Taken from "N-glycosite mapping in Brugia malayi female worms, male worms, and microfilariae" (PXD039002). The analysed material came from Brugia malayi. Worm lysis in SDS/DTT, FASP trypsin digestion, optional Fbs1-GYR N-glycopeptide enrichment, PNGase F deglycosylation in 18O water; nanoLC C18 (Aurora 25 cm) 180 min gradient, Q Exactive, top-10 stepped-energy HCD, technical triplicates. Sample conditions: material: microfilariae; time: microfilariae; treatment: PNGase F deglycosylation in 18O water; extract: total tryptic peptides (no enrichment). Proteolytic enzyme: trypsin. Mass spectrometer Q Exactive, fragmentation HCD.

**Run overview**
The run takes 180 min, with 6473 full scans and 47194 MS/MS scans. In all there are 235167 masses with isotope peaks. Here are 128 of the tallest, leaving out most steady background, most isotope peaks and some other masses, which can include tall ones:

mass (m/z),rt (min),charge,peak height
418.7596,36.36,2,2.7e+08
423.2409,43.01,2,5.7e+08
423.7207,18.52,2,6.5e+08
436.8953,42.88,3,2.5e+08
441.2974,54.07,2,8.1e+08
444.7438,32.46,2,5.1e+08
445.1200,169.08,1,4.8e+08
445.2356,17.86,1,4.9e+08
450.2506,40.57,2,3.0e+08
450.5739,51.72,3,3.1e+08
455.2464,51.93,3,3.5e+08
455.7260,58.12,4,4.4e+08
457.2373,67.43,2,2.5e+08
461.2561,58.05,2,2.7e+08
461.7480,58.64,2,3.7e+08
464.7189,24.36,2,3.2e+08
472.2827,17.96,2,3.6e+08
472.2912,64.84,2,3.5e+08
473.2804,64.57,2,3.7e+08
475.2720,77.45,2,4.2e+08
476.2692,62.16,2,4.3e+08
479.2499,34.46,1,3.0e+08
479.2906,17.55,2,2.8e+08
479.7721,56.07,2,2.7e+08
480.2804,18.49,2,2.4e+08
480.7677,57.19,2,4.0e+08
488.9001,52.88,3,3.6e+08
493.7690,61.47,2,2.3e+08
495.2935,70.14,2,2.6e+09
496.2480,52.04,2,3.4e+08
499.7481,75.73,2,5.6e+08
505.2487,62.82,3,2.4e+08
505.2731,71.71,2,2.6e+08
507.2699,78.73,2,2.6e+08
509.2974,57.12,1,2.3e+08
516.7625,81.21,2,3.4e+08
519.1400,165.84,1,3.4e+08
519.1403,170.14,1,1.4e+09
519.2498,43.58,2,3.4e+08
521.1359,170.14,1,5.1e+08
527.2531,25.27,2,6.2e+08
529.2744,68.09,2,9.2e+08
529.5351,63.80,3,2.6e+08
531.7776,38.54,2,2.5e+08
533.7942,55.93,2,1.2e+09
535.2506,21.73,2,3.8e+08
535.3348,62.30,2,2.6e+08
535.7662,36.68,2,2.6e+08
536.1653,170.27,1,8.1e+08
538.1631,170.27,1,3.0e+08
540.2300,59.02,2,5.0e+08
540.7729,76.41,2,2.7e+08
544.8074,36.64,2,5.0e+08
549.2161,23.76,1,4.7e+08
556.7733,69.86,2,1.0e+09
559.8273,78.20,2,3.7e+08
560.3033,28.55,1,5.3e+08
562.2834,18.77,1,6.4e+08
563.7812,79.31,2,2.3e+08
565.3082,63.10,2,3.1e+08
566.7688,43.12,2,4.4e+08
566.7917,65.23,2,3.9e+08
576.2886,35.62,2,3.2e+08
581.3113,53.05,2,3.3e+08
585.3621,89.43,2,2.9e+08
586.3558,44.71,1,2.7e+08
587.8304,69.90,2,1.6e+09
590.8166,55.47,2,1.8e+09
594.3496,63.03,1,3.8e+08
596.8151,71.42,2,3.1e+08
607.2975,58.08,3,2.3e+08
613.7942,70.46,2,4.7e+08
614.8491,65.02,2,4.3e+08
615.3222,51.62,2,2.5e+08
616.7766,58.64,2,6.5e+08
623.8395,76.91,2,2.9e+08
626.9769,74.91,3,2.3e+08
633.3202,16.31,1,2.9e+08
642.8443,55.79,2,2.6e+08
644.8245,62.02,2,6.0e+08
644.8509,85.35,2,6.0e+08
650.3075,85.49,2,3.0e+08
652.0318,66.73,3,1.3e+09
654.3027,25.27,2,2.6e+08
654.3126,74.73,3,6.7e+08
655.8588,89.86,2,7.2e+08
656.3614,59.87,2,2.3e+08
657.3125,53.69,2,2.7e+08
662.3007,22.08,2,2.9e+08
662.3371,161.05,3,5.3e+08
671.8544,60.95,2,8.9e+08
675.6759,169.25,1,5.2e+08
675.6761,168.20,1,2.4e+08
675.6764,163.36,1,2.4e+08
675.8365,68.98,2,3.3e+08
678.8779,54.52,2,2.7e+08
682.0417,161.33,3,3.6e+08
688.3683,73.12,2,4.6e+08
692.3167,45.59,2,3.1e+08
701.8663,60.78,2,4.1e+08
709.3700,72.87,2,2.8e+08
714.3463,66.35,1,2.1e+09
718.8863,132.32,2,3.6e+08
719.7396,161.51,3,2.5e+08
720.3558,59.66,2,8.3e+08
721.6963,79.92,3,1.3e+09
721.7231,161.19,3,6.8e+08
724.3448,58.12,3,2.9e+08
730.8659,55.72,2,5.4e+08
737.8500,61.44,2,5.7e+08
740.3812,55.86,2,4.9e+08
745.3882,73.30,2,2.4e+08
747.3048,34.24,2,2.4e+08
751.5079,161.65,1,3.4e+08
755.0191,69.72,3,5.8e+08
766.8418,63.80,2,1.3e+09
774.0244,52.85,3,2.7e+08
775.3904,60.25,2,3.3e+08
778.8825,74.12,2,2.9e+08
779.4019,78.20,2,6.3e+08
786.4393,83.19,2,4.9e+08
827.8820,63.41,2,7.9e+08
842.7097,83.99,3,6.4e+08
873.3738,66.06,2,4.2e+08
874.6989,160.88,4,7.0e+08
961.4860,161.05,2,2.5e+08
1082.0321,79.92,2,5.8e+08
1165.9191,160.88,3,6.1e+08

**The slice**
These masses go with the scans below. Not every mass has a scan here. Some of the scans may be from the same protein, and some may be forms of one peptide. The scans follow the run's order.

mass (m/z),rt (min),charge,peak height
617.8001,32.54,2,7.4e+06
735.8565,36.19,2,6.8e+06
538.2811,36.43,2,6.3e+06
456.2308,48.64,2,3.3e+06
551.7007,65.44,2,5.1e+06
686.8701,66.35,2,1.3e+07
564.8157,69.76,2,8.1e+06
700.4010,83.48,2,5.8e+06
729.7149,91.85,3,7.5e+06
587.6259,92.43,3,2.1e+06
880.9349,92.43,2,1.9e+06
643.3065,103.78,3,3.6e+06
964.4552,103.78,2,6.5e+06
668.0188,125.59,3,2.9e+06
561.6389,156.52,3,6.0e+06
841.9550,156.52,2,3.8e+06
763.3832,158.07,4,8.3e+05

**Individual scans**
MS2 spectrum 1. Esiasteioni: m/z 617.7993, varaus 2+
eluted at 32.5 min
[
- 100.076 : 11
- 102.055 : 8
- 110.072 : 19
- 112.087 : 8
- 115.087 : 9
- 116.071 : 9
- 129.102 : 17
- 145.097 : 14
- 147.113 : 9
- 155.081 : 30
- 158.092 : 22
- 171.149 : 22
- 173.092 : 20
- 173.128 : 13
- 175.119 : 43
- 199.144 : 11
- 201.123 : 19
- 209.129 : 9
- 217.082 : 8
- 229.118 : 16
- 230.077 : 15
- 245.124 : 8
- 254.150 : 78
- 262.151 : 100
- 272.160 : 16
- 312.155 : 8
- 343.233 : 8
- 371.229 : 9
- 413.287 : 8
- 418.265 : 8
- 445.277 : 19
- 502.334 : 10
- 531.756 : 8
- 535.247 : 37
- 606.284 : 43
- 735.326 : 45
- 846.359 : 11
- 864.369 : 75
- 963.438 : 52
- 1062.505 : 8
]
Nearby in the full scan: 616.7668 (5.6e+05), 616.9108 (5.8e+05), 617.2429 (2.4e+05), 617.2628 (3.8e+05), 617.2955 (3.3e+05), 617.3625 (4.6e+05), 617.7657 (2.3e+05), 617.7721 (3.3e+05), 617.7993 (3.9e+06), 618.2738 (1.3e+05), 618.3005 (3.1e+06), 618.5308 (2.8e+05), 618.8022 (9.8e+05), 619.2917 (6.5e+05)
Peaks accounted for: 102.055: imm. E, 112.087: imm. R-NH3, 145.097: a2, 155.081: b2-H2O, 158.092: y1-NH3, 171.149: int VV-CO, 173.092: b2, 173.128: int TV-CO, 175.119: y1, 199.144: int VV, 201.123: int TV, 217.082: int TD, 229.118: int VE, 245.124: y2-NH3, 254.150: b3-H2O, 262.151: y2, 272.160: b3, 343.233: a4, 371.229: b4, 531.756: y10²⁺, 535.247: y5, 606.284: y6, 735.326: y7, 846.359: y8-H2O, 864.369: y8, 963.438: y9, 1062.505: y10
What it could be:
1. ATVVEEAGTDSR, near certain

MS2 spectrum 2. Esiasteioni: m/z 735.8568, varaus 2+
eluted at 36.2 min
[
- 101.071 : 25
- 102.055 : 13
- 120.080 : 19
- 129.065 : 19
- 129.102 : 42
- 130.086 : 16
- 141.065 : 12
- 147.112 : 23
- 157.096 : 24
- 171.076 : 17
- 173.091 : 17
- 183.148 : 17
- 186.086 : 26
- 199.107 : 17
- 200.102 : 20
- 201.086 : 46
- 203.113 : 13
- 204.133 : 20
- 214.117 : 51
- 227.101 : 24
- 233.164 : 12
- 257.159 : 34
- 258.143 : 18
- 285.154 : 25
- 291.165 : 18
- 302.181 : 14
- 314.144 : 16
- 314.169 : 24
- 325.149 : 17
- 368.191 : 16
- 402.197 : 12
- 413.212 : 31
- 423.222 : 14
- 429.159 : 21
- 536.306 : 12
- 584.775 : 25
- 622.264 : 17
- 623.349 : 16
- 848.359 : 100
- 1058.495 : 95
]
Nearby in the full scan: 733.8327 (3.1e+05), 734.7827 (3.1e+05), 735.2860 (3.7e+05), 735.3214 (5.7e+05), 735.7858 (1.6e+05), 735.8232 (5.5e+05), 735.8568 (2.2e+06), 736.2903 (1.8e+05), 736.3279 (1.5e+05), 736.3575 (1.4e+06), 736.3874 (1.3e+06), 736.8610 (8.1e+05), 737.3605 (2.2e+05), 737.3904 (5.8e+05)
Peaks accounted for: 101.071: imm. Q, 102.055: imm. E, 129.065: int GA, 129.102: a2, 130.086: y1-NH3, 147.112: y1, 157.096: b2, 186.086: int GGA, 199.107: int PE-CO, 200.102: int AQ, 204.133: y2, 214.117: b3, 227.101: int PE, 257.159: a4, 285.154: b4, 291.165: y3, 314.144: int GGAQ, 402.197: y4-H2O, 413.212: b5, 429.159: int PESD, 584.775: y11-H2O²⁺, 622.264: y6, 623.349: b7, 848.359: y8, 1058.495: y10
What it could be:
1. VGGAQPIPESDESGK, near certain

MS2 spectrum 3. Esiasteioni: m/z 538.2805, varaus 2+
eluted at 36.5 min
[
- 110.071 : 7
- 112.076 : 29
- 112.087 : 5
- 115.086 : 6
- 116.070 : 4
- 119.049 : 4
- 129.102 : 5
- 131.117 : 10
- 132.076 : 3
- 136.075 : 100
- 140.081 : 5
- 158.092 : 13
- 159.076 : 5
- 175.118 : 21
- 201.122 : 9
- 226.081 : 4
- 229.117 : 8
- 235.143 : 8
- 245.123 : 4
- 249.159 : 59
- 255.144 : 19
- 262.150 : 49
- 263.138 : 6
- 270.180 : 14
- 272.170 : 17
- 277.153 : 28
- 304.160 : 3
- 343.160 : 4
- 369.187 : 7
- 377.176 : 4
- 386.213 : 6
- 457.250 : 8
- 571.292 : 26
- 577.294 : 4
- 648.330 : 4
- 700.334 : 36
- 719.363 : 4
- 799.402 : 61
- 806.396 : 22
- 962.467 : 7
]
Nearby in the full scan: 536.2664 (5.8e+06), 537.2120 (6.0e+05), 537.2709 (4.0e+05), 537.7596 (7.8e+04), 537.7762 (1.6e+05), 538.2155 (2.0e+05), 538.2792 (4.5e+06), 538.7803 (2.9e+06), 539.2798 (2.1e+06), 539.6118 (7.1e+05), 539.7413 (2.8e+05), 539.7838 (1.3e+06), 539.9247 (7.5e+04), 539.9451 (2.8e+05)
Peaks accounted for: 112.087: imm. R-NH3, 136.075: imm. Y, 158.092: y1-NH3, 175.118: y1, 201.122: int VE-CO, 229.117: int VE, 235.143: int YV-CO, 249.159: a2, 255.144: y2-NH3, 263.138: int YV, 272.170: y2, 277.153: b2, 343.160: int VEN, 369.187: y3-NH3, 386.213: y3, 457.250: y4, 571.292: y5, 700.334: y6, 799.402: y7, 962.467: y8
What it could be:
1. LYVENANPR, near certain

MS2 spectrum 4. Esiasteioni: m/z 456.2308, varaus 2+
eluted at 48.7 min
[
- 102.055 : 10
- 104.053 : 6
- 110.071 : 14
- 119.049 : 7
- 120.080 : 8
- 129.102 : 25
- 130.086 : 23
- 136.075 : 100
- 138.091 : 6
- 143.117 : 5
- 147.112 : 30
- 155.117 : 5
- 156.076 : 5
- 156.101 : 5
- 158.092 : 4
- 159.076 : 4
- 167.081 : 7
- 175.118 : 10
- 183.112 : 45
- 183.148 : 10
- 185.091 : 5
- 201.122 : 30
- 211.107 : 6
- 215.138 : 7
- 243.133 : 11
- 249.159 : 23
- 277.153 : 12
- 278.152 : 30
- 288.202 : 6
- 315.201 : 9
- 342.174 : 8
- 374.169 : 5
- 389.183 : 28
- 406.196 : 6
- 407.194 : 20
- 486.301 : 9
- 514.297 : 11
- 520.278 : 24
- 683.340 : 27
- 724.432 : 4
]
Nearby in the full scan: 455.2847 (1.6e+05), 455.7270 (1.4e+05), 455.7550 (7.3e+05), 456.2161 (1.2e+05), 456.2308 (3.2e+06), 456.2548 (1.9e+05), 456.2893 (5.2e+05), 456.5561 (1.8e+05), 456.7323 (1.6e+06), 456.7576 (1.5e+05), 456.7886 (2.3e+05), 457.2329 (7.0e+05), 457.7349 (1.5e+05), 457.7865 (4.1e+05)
Peaks accounted for: 102.055: a1, 104.053: imm. M, 129.102: y1-H2O, 130.086: y1-NH3, 136.075: imm. Y, 147.112: y1, 201.122: a2, 211.107: b2-H2O, 215.138: int LE-CO, 243.133: int LE, 249.159: int YL-CO, 277.153: int YL, 278.152: y2, 342.174: y5²⁺, 374.169: b3-H2O, 389.183: y3-H2O, 406.196: int YLE, 407.194: y3, 520.278: y4, 683.340: y5
What it could be:
1. EVYLEMK, near certain

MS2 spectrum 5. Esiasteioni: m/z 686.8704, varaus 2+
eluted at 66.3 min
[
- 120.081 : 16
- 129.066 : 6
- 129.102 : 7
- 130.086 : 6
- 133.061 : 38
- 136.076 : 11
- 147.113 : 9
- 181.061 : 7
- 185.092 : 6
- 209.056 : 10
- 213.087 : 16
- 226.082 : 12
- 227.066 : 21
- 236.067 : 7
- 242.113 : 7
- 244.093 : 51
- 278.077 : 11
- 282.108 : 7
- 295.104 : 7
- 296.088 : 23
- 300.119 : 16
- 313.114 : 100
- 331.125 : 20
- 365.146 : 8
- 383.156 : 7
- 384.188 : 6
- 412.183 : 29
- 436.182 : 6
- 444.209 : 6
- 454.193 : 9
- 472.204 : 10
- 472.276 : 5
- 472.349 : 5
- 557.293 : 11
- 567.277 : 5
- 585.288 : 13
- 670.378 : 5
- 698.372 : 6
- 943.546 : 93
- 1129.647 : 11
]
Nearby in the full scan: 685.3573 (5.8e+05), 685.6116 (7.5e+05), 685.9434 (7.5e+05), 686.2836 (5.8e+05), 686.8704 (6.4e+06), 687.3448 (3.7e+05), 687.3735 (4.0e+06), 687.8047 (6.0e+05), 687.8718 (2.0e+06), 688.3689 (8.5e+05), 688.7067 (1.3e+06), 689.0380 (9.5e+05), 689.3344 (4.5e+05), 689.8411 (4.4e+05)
Peaks accounted for: 129.102: y1-H2O, 130.086: y1-NH3, 147.113: y1, 185.092: int PD-CO, 213.087: int PD, 226.082: b2-H2O, 227.066: b2-NH3, 244.093: b2, 282.108: int PDS-H2O, 300.119: int PDS, 313.114: b3-H2O, 331.125: b3, 412.183: b4-H2O, 472.204: int PDSTA, 472.276: y9²⁺, 472.349: y4, 585.288: int PDSTAL, 943.546: y9, 1129.647: y11
What it could be:
1. DQSVPDSTALLVK, very likely

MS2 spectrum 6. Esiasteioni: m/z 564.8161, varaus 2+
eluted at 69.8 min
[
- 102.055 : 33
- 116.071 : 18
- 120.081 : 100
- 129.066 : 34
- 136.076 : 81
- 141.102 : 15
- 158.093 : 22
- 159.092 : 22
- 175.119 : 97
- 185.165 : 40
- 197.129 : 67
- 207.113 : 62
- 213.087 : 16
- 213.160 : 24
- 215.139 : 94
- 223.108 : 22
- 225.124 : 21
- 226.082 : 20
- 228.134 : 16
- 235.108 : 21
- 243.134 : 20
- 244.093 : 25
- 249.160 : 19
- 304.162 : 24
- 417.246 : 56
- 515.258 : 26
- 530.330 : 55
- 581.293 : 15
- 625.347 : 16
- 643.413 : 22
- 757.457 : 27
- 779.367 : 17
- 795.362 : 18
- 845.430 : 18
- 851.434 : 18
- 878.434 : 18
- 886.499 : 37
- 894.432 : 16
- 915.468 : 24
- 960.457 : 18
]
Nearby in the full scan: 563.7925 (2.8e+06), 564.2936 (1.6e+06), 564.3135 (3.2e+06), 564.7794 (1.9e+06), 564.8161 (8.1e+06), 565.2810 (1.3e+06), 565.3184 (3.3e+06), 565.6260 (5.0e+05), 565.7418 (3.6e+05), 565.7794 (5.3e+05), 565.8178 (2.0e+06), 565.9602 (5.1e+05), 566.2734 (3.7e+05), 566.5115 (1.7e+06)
Peaks accounted for: 102.055: a1, 158.093: y1-NH3, 175.119: y1, 215.139: a2, 225.124: b2-H2O, 243.134: b2, 304.162: y2, 417.246: y3, 530.330: y4, 581.293: b5-H2O, 643.413: y5, 757.457: y6, 886.499: y7
What it could be:
1. EIENLILER, near certain

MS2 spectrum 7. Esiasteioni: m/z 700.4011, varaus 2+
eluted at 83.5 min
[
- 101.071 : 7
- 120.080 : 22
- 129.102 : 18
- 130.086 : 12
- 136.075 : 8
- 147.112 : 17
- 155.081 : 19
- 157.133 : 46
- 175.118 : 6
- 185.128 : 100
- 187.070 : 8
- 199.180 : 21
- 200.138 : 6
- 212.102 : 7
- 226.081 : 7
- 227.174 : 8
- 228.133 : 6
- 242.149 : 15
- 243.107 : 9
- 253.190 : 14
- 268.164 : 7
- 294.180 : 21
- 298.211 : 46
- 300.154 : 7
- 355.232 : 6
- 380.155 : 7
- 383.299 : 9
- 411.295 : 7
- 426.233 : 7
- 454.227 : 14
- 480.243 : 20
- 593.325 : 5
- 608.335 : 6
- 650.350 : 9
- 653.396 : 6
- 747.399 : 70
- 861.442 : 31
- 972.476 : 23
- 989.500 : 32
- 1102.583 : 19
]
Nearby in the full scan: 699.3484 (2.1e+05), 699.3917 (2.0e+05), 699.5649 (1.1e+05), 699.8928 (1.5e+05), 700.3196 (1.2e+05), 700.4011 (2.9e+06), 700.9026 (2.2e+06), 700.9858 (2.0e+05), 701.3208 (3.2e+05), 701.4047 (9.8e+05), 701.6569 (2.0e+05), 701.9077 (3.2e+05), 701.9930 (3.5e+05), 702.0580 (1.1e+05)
Peaks accounted for: 101.071: imm. Q, 120.080: imm. F, 129.102: y1-H2O, 130.086: y1-NH3, 147.112: y1, 155.081: int PG, 157.133: a2, 185.128: b2, 187.070: int GE, 199.180: int LI-CO, 212.102: int NP, 227.174: int LI, 228.133: int GLG, 242.149: int IQ, 243.107: int QN, 268.164: int PGL, 294.180: y2, 298.211: b3, 300.154: int LGE, 355.232: int LIQ, 383.299: a4, 411.295: b4, 454.227: int PGLGE, 480.243: y4, 593.325: y5, 608.335: y11²⁺, 650.350: y6, 653.396: b6, 747.399: y7, 861.442: y8, 972.476: y9-NH3, 989.500: y9, 1102.583: y10
What it could be:
1. IALIQNPGLGEFK, near certain

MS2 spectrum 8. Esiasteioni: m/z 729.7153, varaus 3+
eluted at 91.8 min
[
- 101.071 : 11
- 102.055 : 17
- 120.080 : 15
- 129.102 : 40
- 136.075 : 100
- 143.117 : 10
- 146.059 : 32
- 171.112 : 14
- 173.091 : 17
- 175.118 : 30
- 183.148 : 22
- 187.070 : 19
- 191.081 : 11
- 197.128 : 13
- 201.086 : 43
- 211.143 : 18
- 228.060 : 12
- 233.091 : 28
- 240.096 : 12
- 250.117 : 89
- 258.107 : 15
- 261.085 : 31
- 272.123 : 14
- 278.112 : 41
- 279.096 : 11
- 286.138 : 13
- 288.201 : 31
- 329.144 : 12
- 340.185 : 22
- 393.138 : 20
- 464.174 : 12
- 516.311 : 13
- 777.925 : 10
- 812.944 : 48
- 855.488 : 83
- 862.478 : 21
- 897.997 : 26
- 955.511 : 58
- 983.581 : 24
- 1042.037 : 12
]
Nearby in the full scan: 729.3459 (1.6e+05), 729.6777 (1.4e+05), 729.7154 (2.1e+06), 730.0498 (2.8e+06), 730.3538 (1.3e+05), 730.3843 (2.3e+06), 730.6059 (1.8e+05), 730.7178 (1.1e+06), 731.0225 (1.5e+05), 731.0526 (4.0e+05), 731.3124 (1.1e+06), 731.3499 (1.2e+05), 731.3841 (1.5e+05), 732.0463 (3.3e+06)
Peaks accounted for: 101.071: imm. Q, 102.055: imm. E, 136.075: imm. Y, 143.117: int AV-CO, 171.112: int AV, 173.091: int AE-CO, 175.118: y1, 183.148: int PL-CO, 187.070: int DA, 201.086: int AE, 211.143: int PL, 240.096: int EQ-H2O, 250.117: a2, 258.107: int EQ, 261.085: b2-NH3, 272.123: int AEA, 278.112: b2, 279.096: int YD, 286.138: int DAV, 288.201: y2, 329.144: int AEQ, 340.185: int PLE, 393.138: b3, 464.174: b4, 516.311: y4, 812.944: y14²⁺, 855.488: y7, 862.478: y15²⁺, 897.997: y16²⁺, 955.511: y17²⁺, 983.581: y8
What it could be:
1. NYDAVAEAEQLKPLEVELR, near certain

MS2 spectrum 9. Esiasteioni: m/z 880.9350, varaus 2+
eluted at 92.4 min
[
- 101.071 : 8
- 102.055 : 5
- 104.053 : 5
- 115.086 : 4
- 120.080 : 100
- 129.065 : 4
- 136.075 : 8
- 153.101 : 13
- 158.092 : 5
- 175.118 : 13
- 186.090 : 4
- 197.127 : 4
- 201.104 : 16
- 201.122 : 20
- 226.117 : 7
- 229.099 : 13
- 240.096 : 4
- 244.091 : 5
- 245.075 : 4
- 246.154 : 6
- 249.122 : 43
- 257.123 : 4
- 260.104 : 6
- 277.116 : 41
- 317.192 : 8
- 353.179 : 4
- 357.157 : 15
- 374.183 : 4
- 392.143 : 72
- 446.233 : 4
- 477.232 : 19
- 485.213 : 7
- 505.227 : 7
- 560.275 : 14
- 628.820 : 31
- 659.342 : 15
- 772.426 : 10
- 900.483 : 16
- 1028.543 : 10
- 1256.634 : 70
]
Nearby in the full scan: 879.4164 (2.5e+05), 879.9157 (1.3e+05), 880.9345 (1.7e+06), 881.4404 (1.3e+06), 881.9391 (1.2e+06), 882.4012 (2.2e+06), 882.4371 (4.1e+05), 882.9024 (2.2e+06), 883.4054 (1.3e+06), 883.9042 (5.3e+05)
Peaks accounted for: 101.071: imm. Q, 102.055: imm. E, 104.053: imm. M, 120.080: imm. F, 158.092: y1-NH3, 175.118: y1, 201.104: int PM-CO, 229.099: int PM, 244.091: int NE, 245.075: int ED, 246.154: y2, 249.122: a2, 257.123: int QQ, 260.104: int MQ, 277.116: b2, 317.192: y3, 357.157: int PMQ, 392.143: b3, 446.233: y4, 477.232: a4, 485.213: int PMQQ, 505.227: b4, 560.275: y5, 628.820: y11²⁺, 659.342: y6, 772.426: y7, 900.483: y8, 1028.543: y9, 1256.634: y11
What it could be:
1. FEDIPMQQLVNEAAR, near certain

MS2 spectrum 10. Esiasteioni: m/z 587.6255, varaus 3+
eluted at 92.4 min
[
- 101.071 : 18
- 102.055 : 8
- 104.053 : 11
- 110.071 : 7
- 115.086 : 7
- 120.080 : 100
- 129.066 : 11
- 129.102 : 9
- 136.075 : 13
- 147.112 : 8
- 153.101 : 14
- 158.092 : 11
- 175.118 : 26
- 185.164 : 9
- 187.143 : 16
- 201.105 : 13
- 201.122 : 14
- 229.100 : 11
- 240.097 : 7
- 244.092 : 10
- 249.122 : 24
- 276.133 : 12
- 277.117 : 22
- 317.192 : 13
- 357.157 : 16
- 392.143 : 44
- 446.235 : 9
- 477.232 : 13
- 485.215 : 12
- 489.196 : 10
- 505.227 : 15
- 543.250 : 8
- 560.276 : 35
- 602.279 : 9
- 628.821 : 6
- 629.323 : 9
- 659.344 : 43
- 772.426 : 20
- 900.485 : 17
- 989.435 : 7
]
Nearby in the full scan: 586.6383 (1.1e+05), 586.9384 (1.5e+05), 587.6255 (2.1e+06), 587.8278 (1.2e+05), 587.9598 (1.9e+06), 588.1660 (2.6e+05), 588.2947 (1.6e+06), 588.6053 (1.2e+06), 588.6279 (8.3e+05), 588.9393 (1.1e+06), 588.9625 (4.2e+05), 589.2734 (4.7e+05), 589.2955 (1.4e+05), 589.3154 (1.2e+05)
The same neutral mass as scan 9, at another charge and at about the same time. Recurring here: scan 9's y1, y3, y4, y5, y6, y7, y8 and y11²⁺.
Peaks accounted for: 101.071: imm. Q, 102.055: imm. E, 104.053: imm. M, 120.080: imm. F, 158.092: y1-NH3, 175.118: y1, 201.105: int PM-CO, 229.100: int PM, 244.092: int NE, 249.122: a2, 277.117: b2, 317.192: y3, 357.157: int PMQ, 392.143: b3, 446.235: y4, 477.232: a4, 485.215: int PMQQ, 505.227: b4, 543.250: y5-NH3, 560.276: y5, 602.279: b5, 628.821: y11²⁺, 629.323: y11²⁺ iso1, 659.344: y6, 772.426: y7, 900.485: y8, 989.435: b8
What it could be:
1. FEDIPMQQLVNEAAR, near certain

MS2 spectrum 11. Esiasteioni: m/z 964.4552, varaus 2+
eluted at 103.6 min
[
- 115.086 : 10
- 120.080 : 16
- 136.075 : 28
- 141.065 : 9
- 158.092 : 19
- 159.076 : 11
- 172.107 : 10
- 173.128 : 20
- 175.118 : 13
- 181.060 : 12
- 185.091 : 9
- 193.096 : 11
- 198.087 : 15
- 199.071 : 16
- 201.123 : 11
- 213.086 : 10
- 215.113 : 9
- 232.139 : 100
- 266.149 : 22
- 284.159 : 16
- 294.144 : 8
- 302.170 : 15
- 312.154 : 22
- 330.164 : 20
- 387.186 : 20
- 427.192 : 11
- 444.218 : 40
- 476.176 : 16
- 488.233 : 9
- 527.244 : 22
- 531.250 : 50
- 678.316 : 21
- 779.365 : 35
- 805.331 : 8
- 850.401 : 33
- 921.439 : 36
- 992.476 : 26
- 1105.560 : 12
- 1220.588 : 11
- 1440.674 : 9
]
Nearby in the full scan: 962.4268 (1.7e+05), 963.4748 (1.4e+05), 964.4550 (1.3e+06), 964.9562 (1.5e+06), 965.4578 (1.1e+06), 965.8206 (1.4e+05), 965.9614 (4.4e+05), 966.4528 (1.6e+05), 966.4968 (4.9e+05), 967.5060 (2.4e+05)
Peaks accounted for: 120.080: imm. F, 136.075: imm. Y, 141.065: int GT-H2O, 158.092: y1-NH3, 159.076: int GT, 173.128: int SI-CO, 175.118: y1, 185.091: int SP, 199.071: b2-H2O, 201.123: int SI, 213.086: int PD, 215.113: y2-NH3, 232.139: y2, 302.170: a3, 312.154: b3-H2O, 330.164: b3, 387.186: b4, 427.192: y4-NH3, 444.218: y4, 488.233: b5, 527.244: b6-H2O, 531.250: y5, 678.316: y6, 779.365: y7, 805.331: b8-H2O, 850.401: y8, 921.439: y9, 992.476: y10, 1105.560: y11, 1220.588: y12, 1440.674: y14
What it could be:
1. [+42.0106]-SSIGTGYDLAAATFSPDGR, near certain

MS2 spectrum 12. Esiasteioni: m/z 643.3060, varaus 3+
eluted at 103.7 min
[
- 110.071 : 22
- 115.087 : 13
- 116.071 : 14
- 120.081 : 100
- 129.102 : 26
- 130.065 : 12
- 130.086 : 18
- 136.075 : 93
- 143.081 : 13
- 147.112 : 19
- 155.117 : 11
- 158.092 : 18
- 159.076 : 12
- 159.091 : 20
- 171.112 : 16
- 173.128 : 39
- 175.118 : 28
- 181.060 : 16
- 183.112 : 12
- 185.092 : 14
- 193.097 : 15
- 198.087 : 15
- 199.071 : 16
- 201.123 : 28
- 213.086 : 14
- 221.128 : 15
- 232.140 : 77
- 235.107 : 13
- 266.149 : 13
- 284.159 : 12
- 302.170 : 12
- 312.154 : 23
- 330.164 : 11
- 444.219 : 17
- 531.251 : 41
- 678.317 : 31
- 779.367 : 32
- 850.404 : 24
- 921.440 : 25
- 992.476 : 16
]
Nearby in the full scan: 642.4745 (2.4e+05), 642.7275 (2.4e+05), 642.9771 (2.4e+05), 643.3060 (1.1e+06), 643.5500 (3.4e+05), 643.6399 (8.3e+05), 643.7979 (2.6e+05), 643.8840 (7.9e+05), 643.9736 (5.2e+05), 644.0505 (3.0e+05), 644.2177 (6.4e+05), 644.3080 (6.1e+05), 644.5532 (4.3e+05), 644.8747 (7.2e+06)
The same neutral mass as scan 11, in a different charge state and at about the same time. Recurring here: that scan's y2, y4, y5, y6, y7, y8, y9 and y10.
Peaks accounted for: 115.087: int AA-CO, 120.081: imm. F, 136.075: imm. Y, 143.081: int AA, 158.092: y1-NH3, 159.076: int GT, 171.112: int IG, 173.128: int SI-CO, 175.118: y1, 183.112: int SI-H2O, 185.092: int SP, 199.071: b2-H2O, 201.123: int SI, 213.086: int PD, 232.140: y2, 235.107: int FS, 302.170: a3, 312.154: b3-H2O, 330.164: b3, 444.219: y4, 531.251: y5, 678.317: y6, 779.367: y7, 850.404: y8, 921.440: y9, 992.476: y10
What it could be:
1. [+42.0106]-SSIGTGYDLAAATFSPDGR, near certain

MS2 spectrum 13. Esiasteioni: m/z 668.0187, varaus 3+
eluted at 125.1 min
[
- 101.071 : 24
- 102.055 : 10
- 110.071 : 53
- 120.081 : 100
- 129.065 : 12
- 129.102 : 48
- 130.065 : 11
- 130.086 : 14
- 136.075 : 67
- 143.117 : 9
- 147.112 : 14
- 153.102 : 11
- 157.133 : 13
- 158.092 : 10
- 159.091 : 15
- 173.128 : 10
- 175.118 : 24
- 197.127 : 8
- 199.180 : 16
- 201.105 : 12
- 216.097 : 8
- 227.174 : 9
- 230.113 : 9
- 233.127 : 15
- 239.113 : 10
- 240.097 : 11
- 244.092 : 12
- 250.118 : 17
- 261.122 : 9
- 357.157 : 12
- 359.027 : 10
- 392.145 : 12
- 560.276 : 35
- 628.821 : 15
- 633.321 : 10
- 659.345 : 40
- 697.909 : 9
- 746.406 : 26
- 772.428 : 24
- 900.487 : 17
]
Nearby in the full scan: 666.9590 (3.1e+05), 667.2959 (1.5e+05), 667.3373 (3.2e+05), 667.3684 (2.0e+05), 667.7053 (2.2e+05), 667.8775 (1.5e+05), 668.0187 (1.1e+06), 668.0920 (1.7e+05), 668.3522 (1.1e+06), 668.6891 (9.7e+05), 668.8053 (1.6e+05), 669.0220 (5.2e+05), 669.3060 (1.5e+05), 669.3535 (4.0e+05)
Compared with scan 9, the neutral mass is about 241.18 Da heavier. Shared peaks include scan 9's y1, y5, y6, y7, y8 and y11²⁺. Moved by the same mass: that scan's b3 to 633.321 (b5 here), b4 to 746.406 (b6 here).
Peaks accounted for: 101.071: imm. Q, 102.055: imm. E, 120.081: imm. F, 158.092: y1-NH3, 175.118: y1, 357.157: int PMQ, 392.145: int FED, 560.276: y5, 628.821: y11²⁺, 633.321: b5, 659.345: y6, 746.406: b6, 772.428: y7, 900.487: y8
What it could be:
1. LKFEDIPMQQLVNEAAR, very likely

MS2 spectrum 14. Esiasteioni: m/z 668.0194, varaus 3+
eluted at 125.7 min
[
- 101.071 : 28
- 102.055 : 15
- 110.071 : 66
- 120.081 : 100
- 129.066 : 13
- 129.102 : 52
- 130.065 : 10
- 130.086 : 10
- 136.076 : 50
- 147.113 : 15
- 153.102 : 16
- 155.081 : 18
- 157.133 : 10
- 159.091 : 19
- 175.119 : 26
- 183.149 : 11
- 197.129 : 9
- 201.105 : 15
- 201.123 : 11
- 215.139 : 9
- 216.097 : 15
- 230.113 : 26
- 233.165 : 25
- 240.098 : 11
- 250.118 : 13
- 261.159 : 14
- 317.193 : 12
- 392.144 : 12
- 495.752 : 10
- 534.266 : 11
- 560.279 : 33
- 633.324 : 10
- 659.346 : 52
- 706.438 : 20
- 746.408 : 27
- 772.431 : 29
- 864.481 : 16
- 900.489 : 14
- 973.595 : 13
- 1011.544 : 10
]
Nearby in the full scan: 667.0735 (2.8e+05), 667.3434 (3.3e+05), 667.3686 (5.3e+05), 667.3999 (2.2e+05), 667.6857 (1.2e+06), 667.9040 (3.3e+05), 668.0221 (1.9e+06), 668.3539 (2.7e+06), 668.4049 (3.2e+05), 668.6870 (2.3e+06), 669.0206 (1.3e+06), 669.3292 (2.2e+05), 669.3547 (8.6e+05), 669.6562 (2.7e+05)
Same precursor as scan 13. Recurring here: that scan's b5, b6, y1, y5, y6, y7 and y8.
Peaks accounted for: 101.071: imm. Q, 102.055: imm. E, 120.081: imm. F, 175.119: y1, 317.193: y3, 392.144: int FED, 560.279: y5, 633.324: b5, 659.346: y6, 746.408: b6, 772.431: y7, 900.489: y8
What it could be:
1. LKFEDIPMQQLVNEAAR, near certain

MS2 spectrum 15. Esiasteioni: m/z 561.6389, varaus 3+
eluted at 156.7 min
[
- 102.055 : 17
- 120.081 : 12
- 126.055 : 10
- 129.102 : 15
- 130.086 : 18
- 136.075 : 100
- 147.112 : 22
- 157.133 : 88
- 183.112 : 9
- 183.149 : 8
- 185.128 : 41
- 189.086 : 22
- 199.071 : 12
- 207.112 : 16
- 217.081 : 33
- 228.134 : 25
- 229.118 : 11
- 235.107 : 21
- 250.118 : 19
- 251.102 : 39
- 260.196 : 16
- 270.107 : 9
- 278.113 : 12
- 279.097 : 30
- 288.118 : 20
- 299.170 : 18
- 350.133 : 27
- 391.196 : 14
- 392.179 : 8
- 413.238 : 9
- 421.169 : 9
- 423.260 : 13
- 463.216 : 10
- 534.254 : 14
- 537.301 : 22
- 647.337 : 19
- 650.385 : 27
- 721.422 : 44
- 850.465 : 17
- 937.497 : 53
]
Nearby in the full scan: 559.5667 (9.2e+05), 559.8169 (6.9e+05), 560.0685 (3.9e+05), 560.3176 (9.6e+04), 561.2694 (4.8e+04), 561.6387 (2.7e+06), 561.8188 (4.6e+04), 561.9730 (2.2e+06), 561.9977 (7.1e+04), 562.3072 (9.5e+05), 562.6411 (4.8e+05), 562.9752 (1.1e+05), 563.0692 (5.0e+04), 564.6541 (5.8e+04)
Peaks accounted for: 102.055: imm. E, 129.102: y1-H2O, 130.086: y1-NH3, 136.075: imm. Y, 147.112: y1, 157.133: a2, 185.128: b2, 189.086: int SE-CO, 199.071: int SE-H2O, 207.112: int YA-CO, 217.081: int SE, 228.134: int LN, 229.118: int LD, 235.107: int YA, 250.118: int NY-CO, 251.102: int DY-CO, 260.196: y2, 270.107: int SEA-H2O, 278.113: int NY, 279.097: int DY, 288.118: int SEA, 299.170: int ALN, 350.133: int DYA, 391.196: int LNY, 392.179: int LDY, 413.238: b4, 423.260: y3, 463.216: int LDYA, 537.301: y4, 647.337: b6, 650.385: y5, 721.422: y6, 850.465: y7, 937.497: y8
What it could be:
1. ALLDYAVSEALNYLK, near certain

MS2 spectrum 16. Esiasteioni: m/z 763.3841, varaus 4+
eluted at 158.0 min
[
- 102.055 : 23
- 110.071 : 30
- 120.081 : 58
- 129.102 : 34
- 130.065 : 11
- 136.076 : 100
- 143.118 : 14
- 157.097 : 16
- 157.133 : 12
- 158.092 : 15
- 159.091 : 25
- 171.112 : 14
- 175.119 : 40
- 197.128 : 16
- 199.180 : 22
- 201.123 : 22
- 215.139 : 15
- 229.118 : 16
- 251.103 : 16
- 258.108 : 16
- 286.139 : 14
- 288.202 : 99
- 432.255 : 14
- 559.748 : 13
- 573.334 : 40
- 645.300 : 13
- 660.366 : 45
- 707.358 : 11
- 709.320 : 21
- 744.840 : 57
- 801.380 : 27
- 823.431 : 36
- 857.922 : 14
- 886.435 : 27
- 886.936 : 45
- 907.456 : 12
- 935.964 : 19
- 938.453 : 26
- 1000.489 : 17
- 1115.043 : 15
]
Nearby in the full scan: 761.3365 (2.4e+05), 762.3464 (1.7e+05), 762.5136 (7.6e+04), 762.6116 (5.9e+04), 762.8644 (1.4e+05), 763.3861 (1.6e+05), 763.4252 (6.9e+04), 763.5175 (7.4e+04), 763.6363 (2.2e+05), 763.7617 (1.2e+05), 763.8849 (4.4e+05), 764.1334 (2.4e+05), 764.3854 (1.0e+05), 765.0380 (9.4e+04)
Peaks accounted for: 102.055: imm. E, 110.071: imm. H, 129.102: int GV-CO, 136.076: imm. Y, 143.118: int LG-CO, 157.097: int GV, 158.092: y1-NH3, 171.112: int LG, 175.119: y1, 197.128: int TL-H2O, 201.123: int SI, 215.139: int TL, 229.118: int VE, 251.103: b2, 258.108: int GEA, 286.139: int GVE, 288.202: y2, 559.748: b9²⁺, 573.334: y5, 660.366: y6, 709.320: b12²⁺, 744.840: b13²⁺, 801.380: b14²⁺, 823.431: y7, 857.922: b15²⁺, 886.435: b16²⁺, 886.936: b16²⁺ iso1, 935.964: b17²⁺, 938.453: y8, 1000.489: b18²⁺
What it could be:
1. YSISHYHETLGEALLGVELDYSGLDIR, near certain

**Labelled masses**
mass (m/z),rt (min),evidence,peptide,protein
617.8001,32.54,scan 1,ATVVEEAGTDSR,bma-arrd-25
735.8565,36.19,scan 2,VGGAQPIPESDESGK,bma-arrd-25
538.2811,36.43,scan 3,LYVENANPR,Bma-pas-7
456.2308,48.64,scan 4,EVYLEMK,bma-tmed-10
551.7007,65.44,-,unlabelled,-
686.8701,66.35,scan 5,DQSVPDSTALLVK,bma-arrd-25
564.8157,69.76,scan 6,EIENLILER,bma-isy-1
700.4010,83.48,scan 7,IALIQNPGLGEFK,bma-isy-1
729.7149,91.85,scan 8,NYDAVAEAEQLKPLEVELR,bma-tmed-10
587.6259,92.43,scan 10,FEDIPMQQLVNEAAR,Bma-pas-7
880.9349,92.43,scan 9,FEDIPMQQLVNEAAR,Bma-pas-7
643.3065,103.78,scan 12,[+42.0106]-SSIGTGYDLAAATFSPDGR,Bma-pas-7
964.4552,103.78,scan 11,[+42.0106]-SSIGTGYDLAAATFSPDGR,Bma-pas-7
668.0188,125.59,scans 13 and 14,LKFEDIPMQQLVNEAAR,Bma-pas-7
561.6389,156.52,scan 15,ALLDYAVSEALNYLK,Bma-pas-7
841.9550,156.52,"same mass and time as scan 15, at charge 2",ALLDYAVSEALNYLK,Bma-pas-7
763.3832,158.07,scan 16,YSISHYHETLGEALLGVELDYSGLDIR,Transmembrane 9 superfamily member (A0A4E9ESJ7)

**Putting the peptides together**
- Scans 1, 2 and 5: 3 peptides of Arrestin domain containing protein (bma-arrd-25, A0A0J9XZ19). These scans cover residues 128-139, 304-316 and 372-386 of its 451 residues.
- Scans 3, 9, 10, 11, 12, 13, 14 and 15: 5 peptides of BMA-PAS-7 (Bma-pas-7, A0A0I9N568). These scans cover residues 2-20, 58-66, 87-101 and 179-195 of its 250 residues.
- Scans 4 and 8: 2 peptides of Bm13890 (bma-tmed-10, A0A0K0IZE7). These scans cover residues 111-117 and 124-142 of its 209 residues.
- Scans 6 and 7: 2 peptides of Bm4297, isoform b (bma-isy-1, A0A0K0JE14). These scans cover residues 58-70 and 248-256 of its 272 residues.